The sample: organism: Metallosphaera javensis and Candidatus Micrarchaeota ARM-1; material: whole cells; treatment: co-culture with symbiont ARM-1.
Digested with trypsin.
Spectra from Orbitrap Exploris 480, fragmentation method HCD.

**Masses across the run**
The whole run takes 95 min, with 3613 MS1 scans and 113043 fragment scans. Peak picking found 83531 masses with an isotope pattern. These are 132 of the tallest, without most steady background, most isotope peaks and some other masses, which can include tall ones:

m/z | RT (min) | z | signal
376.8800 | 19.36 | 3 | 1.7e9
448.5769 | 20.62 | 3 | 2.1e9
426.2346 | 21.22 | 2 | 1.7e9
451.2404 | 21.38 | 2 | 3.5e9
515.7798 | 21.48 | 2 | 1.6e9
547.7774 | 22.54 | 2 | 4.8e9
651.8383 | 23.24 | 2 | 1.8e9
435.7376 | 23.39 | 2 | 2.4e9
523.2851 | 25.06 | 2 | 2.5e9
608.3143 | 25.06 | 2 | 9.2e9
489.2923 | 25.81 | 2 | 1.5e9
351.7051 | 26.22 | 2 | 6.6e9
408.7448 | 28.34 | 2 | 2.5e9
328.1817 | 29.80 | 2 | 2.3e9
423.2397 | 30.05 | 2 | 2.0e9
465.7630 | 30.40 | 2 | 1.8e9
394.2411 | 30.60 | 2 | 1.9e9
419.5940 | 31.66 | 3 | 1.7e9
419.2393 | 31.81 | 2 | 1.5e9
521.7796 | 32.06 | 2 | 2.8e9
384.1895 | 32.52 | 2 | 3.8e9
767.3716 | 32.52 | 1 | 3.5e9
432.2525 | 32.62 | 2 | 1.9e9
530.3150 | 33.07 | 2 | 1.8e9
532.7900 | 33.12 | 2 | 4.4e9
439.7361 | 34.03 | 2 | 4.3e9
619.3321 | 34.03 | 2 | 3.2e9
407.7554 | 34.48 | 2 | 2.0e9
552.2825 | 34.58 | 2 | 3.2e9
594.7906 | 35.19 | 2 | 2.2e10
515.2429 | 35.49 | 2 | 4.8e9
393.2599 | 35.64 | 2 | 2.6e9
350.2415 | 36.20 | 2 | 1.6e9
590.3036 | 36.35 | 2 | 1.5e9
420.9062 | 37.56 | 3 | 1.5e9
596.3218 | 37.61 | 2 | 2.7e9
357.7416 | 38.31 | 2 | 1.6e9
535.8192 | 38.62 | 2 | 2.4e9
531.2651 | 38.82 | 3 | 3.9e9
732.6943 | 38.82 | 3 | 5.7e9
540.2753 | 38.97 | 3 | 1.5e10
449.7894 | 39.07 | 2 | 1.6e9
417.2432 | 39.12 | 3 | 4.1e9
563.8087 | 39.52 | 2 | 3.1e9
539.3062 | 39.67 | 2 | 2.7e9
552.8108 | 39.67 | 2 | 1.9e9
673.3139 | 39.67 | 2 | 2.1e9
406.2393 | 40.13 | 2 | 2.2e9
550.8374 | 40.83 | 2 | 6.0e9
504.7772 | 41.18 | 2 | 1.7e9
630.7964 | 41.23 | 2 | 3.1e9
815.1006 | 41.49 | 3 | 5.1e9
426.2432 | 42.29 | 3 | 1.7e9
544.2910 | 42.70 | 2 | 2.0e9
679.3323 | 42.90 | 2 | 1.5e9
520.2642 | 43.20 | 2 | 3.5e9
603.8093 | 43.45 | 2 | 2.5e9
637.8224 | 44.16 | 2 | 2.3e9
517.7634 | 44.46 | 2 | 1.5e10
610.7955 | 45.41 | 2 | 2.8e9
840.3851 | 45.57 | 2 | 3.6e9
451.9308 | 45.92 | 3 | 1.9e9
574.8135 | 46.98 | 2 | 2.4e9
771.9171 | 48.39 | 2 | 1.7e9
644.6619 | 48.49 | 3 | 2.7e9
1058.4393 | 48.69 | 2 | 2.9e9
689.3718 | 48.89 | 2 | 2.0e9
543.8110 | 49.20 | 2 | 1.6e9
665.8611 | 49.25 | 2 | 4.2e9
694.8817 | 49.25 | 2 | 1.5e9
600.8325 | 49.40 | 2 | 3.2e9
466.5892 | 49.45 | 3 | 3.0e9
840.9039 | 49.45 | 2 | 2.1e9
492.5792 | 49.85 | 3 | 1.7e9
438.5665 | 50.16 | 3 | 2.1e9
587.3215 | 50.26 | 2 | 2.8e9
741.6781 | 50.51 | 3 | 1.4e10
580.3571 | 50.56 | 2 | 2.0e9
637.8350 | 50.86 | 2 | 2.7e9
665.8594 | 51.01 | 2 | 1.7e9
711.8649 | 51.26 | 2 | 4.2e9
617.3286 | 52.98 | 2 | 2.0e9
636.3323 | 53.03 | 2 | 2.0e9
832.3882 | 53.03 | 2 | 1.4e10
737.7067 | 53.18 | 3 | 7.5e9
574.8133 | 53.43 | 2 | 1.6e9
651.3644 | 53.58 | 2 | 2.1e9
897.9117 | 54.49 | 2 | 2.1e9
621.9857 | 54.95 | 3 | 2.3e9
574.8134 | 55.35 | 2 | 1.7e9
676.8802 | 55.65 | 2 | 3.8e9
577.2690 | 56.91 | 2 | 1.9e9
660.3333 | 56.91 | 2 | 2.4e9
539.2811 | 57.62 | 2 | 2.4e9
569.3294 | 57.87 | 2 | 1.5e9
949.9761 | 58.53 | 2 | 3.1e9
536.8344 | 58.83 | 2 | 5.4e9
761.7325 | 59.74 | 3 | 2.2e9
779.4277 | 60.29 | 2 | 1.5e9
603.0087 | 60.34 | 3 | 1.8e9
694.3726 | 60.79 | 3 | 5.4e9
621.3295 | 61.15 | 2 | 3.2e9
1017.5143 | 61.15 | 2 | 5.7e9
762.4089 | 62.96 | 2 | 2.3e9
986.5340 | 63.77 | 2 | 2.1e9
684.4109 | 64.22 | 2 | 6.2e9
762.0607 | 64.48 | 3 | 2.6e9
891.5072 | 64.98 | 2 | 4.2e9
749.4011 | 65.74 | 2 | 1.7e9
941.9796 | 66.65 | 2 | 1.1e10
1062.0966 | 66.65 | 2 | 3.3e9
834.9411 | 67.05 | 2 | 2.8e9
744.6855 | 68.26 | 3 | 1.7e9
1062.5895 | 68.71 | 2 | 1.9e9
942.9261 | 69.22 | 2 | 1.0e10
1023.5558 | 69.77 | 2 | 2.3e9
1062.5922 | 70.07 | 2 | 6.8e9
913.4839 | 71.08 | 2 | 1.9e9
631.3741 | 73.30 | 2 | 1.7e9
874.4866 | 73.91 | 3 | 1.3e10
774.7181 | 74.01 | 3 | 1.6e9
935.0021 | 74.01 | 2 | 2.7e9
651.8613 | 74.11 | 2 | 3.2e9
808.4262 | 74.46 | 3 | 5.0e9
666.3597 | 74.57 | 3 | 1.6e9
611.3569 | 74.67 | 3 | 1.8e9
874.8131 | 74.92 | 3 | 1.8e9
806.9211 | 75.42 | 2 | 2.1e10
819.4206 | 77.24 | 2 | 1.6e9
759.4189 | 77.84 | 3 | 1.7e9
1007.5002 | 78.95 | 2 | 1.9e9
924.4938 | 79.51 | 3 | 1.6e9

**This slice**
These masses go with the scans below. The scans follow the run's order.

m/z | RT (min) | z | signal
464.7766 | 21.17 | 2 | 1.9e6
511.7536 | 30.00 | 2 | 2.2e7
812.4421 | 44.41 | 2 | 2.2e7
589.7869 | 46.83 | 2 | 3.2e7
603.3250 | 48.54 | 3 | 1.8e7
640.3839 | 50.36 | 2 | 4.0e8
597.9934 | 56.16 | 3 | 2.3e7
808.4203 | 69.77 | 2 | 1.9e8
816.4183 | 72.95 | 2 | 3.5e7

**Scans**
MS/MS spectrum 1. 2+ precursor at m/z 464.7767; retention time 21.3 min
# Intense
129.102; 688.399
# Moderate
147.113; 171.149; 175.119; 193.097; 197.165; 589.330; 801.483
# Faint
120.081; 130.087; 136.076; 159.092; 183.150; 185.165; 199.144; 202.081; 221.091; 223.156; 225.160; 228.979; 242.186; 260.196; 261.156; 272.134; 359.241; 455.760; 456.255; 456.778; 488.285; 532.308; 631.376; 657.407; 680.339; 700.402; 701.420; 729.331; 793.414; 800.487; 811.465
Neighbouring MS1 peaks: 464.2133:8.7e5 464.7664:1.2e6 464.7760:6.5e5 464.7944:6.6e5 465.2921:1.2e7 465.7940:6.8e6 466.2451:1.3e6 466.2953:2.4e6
Rank 1: QVVVENLK
Conf.: 90%
Fragment assignments: 147.113: y1, 260.196: y2, 701.420: y6, 800.487: y7, 129.102: y1-H2O, 130.087: y1-NH3, 242.186: y2-H2O, 456.255: precursor-NH3^2

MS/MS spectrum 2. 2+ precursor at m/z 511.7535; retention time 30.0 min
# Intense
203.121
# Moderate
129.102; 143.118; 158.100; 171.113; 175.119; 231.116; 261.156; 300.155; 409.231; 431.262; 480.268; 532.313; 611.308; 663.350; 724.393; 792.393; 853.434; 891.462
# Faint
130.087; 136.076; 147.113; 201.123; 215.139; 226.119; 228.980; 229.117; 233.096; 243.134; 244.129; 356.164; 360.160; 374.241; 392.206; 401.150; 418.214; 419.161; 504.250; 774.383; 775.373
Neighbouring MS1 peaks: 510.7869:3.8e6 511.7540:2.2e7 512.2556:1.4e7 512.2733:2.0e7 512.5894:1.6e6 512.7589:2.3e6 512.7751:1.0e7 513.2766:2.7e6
Rank 1: MVEMTGINK
Conf.: 99%
Fragment assignments: 147.113: y1, 261.156: y2, 374.241: y3, 431.262: y4, 532.313: y5, 663.350: y6, 792.393: y7, 891.462: y8, 231.116: b2, 360.160: b3, 129.102: y1-H2O, 130.087: y1-NH3, 244.129: y2-NH3, 774.383: y7-H2O, 775.373: y7-NH3, 203.121: a2, 143.118: GI-CO internal, 171.113: GI internal, 201.123: VE-CO internal, 229.117: VE internal, 233.096: MT internal, 419.161: EMTG internal

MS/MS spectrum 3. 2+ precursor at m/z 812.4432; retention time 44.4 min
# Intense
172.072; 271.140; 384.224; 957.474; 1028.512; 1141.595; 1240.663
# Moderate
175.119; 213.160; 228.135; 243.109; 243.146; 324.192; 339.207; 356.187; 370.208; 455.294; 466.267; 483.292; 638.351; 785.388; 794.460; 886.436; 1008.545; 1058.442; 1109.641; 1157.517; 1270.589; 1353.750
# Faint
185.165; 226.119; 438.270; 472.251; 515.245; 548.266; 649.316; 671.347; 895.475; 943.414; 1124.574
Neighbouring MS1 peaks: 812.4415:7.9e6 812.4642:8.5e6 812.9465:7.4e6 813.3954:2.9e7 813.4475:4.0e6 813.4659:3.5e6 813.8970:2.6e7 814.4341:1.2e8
Rank 1: GNVIVIAATNRPNAVD
Conf.: 99%
Fragment assignments: 515.245: y5, 671.347: y6, 785.388: y7, 886.436: y8, 957.474: y9, 1028.512: y10, 1141.595: y11, 1240.663: y12, 1353.750: y13, 172.072: b2, 271.140: b3, 384.224: b4, 483.292: b5, 1109.641: b11, 1124.574: y11-NH3, 466.267: b5-NH3, 243.146: a3, 455.294: a5, 185.165: VI-CO internal, 213.160: VI internal

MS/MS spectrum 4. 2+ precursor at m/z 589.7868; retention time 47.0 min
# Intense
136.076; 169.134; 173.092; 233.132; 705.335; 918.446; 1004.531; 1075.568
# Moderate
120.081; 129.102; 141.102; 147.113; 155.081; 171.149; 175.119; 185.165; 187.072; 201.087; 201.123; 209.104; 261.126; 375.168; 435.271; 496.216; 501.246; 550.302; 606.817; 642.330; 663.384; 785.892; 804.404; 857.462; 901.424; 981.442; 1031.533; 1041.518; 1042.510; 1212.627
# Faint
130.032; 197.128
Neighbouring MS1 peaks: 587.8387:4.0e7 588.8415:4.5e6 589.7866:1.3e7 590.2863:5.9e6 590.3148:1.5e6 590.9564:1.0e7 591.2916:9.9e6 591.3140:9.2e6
Rank 1: M[Oxidation]INVGFYYR
Conf.: 99%
Fragment assignments: 175.119: y1, 501.246: y3, 705.335: y5, 804.404: y6, 918.446: y7, 1031.533: y8, 261.126: b2, 375.168: b3, 901.424: y7-NH3, 197.128: b2-CH4SO, 233.132: a2, 120.081: immonium F, 136.076: immonium Y

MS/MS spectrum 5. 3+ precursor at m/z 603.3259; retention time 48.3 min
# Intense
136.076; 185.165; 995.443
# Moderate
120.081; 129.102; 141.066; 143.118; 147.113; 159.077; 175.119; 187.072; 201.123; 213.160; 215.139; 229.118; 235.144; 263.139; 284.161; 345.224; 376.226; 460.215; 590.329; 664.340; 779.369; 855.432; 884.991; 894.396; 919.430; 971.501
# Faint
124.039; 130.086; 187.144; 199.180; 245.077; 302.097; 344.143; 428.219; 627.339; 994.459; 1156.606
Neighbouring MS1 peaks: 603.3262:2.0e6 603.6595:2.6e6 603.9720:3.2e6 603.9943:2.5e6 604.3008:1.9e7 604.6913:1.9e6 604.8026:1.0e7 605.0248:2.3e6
Rank 1: YVLVISTLPGM[Oxidation]EEGKR
Conf.: 90%
Fragment assignments: 175.119: y1, 919.430: y8, 460.215: y8^2, 263.139: b2, 376.226: b3, 855.432: y8-CH4SO, 428.219: y8-CH4SO^2, 235.144: a2, 136.076: immonium Y

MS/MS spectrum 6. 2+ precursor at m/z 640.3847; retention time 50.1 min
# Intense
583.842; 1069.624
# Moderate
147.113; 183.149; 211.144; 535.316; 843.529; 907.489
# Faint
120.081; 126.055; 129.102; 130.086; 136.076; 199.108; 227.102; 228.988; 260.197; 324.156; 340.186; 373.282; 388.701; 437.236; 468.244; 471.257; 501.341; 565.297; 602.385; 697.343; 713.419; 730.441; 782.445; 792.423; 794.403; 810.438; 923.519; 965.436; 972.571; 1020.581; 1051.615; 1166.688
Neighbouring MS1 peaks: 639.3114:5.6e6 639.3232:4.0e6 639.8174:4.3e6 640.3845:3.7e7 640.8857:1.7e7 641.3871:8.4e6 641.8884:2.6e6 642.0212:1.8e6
Rank 1: IPPELQTQLLK
Conf.: 99%
Fragment assignments: 147.113: y1, 260.197: y2, 373.282: y3, 501.341: y4, 602.385: y5, 730.441: y6, 843.529: y7, 972.571: y8, 1069.624: y9, 535.316: y9^2, 1166.688: y10, 583.842: y10^2, 211.144: b2, 437.236: b4, 907.489: b8, 1020.581: b9, 129.102: y1-H2O, 130.086: y1-NH3, 713.419: y6-NH3, 1051.615: y9-H2O, 183.149: a2, 199.108: PE-CO internal, 227.102: PE internal, 324.156: PPE internal, 340.186: PEL internal, 468.244: PELQ internal, 471.257: LQTQ internal, 565.297: PPELQ internal

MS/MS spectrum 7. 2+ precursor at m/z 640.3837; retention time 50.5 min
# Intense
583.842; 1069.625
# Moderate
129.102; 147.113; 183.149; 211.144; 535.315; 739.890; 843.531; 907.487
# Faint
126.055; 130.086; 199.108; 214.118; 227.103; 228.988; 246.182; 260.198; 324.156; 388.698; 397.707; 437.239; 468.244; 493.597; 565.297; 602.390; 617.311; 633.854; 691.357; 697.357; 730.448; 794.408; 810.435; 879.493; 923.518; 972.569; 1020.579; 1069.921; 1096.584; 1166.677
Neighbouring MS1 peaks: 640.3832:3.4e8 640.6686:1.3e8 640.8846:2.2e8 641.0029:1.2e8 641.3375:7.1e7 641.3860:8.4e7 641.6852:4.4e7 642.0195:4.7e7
The same precursor as scan 6 and at about the same time. Shared peaks include that scan's y5, y6, y7, y8, y9, y9^2, y10 and y10^2.
Rank 1: IPPELQTQLLK
Conf.: 99%
Fragment assignments: 147.113: y1, 260.198: y2, 602.390: y5, 730.448: y6, 843.531: y7, 972.569: y8, 1069.625: y9, 535.315: y9^2, 1166.677: y10, 583.842: y10^2, 211.144: b2, 437.239: b4, 907.487: b8, 1020.579: b9, 129.102: y1-H2O, 130.086: y1-NH3, 183.149: a2, 879.493: a8, 199.108: PE-CO internal, 227.103: PE internal, 324.156: PPE internal, 468.244: PELQ internal, 565.297: PPELQ internal, 697.357: PELQTQ internal

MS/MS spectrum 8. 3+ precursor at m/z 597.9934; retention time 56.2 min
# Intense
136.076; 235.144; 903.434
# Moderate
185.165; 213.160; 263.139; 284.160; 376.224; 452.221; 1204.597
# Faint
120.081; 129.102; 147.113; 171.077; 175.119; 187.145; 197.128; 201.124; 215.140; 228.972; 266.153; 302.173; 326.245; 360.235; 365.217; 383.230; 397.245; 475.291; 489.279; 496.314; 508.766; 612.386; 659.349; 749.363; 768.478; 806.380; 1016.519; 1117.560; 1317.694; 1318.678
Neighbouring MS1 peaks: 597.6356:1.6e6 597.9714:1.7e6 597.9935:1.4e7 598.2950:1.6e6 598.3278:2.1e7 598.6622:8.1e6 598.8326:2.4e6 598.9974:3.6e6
Relative to scan 5, this peptide measures about 16.00 Da lighter. The peaks in common include scan 5's b2, b3 and y1. Moved by the same mass, divided by the ion's charge: scan 5's y8 to 903.434, y8^2 to 452.221.
Rank 1: YVLVISTLPGMEEGKR
Conf.: 99%
Fragment assignments: 175.119: y1, 360.235: y3, 489.279: y4, 749.363: y6, 806.380: y7, 903.434: y8, 452.221: y8^2, 1016.519: y9, 508.766: y9^2, 1117.560: y10, 1204.597: y11, 1317.694: y12, 659.349: y12^2, 263.139: b2, 376.224: b3, 475.291: b4, 235.144: a2, 185.165: VL-CO internal, 187.145: TL-CO internal, 197.128: TL-H2O internal, 201.124: IS internal, 213.160: VL internal, 215.140: TL internal, 284.160: IST-H2O internal, 302.173: IST internal, 326.245: LVI internal, 136.076: immonium Y

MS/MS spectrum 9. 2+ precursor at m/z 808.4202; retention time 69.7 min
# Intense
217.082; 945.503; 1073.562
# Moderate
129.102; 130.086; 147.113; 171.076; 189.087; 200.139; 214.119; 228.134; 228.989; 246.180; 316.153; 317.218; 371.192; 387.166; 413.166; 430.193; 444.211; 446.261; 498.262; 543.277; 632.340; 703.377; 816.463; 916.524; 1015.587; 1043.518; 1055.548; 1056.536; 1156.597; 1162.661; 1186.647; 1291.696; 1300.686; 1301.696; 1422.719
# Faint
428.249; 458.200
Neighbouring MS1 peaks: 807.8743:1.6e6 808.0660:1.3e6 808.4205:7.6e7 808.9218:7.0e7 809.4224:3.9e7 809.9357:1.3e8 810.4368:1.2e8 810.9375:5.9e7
Rank 1: TDVNLQELAWEAVK
Conf.: 99%
Fragment assignments: 147.113: y1, 246.180: y2, 317.218: y3, 446.261: y4, 632.340: y5, 703.377: y6, 816.463: y7, 945.503: y8, 1073.562: y9, 1186.647: y10, 1300.686: y11, 217.082: b2, 316.153: b3, 430.193: b4, 543.277: b5, 129.102: y1-H2O, 130.086: y1-NH3, 428.249: y4-H2O, 1055.548: y9-H2O, 1056.536: y9-NH3, 413.166: b4-NH3, 189.087: a2, 200.139: NL-CO internal, 214.119: VN internal, 228.134: NL internal, 371.192: LQE internal, 387.166: AWE internal, 458.200: AWEA internal, 1301.696: y11+i

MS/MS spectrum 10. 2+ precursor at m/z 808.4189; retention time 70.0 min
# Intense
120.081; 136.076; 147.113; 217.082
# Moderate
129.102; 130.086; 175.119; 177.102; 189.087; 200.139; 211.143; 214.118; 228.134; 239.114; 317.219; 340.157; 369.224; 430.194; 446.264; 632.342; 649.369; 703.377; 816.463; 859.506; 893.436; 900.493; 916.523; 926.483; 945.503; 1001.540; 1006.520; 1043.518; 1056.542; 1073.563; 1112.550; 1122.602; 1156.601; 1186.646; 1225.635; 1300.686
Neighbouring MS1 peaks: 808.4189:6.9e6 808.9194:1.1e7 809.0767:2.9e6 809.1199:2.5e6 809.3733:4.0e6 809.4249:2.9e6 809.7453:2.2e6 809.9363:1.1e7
Same precursor as scan 9 and at about the same time. The peaks in common include that scan's y4, y5, y6, y7, y8, y9, y10 and y11.
Rank 1: TDVNLQELAWEAVK
Conf.: 99%
Fragment assignments: 147.113: y1, 317.219: y3, 446.264: y4, 632.342: y5, 703.377: y6, 816.463: y7, 945.503: y8, 1073.563: y9, 1186.646: y10, 1300.686: y11, 217.082: b2, 430.194: b4, 129.102: y1-H2O, 130.086: y1-NH3, 1056.542: y9-NH3, 189.087: a2

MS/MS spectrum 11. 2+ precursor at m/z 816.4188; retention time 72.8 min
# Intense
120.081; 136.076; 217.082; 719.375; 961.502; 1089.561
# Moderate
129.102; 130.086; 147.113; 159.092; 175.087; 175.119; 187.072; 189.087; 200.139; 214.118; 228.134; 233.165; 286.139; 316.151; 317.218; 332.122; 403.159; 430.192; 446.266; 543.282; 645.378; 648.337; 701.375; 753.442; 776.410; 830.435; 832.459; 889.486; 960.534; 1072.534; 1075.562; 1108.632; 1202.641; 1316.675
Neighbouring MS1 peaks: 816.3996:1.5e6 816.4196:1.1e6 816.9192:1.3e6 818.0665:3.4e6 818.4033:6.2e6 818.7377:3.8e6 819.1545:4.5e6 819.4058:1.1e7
Compared with scan 9, the neutral mass is about 16.00 Da heavier. Shared peaks include scan 9's b2, b3, b4, b5, y1, y3 and y4. Moved by the same mass: that scan's y5 to 648.337, y6 to 719.375, y7 to 832.459, y8 to 961.502, y9 to 1089.561.
Rank 1: TDVNLQELAW[Oxidation]EAVK
Conf.: 90%
Fragment assignments: 147.113: y1, 317.218: y3, 446.266: y4, 648.337: y5, 719.375: y6, 832.459: y7, 961.502: y8, 1089.561: y9, 1202.641: y10, 1316.675: y11, 217.082: b2, 316.151: b3, 430.192: b4, 543.282: b5, 129.102: y1-H2O, 130.086: y1-NH3, 1072.534: y9-NH3, 189.087: a2, 200.139: NL-CO internal, 214.118: VN internal, 228.134: NL internal, 332.122: W[Oxidation]E internal, 159.092: immonium W

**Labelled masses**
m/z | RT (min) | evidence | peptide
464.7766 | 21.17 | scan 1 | QVVVENLK
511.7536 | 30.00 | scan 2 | MVEMTGINK
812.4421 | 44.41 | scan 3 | GNVIVIAATNRPNAVD
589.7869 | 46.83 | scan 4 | M[Oxidation]INVGFYYR
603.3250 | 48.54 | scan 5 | YVLVISTLPGM[Oxidation]EEGKR
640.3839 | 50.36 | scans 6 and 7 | IPPELQTQLLK
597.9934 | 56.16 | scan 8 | YVLVISTLPGMEEGKR
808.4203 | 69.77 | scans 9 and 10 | TDVNLQELAWEAVK
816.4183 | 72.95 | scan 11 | TDVNLQELAW[Oxidation]EAVK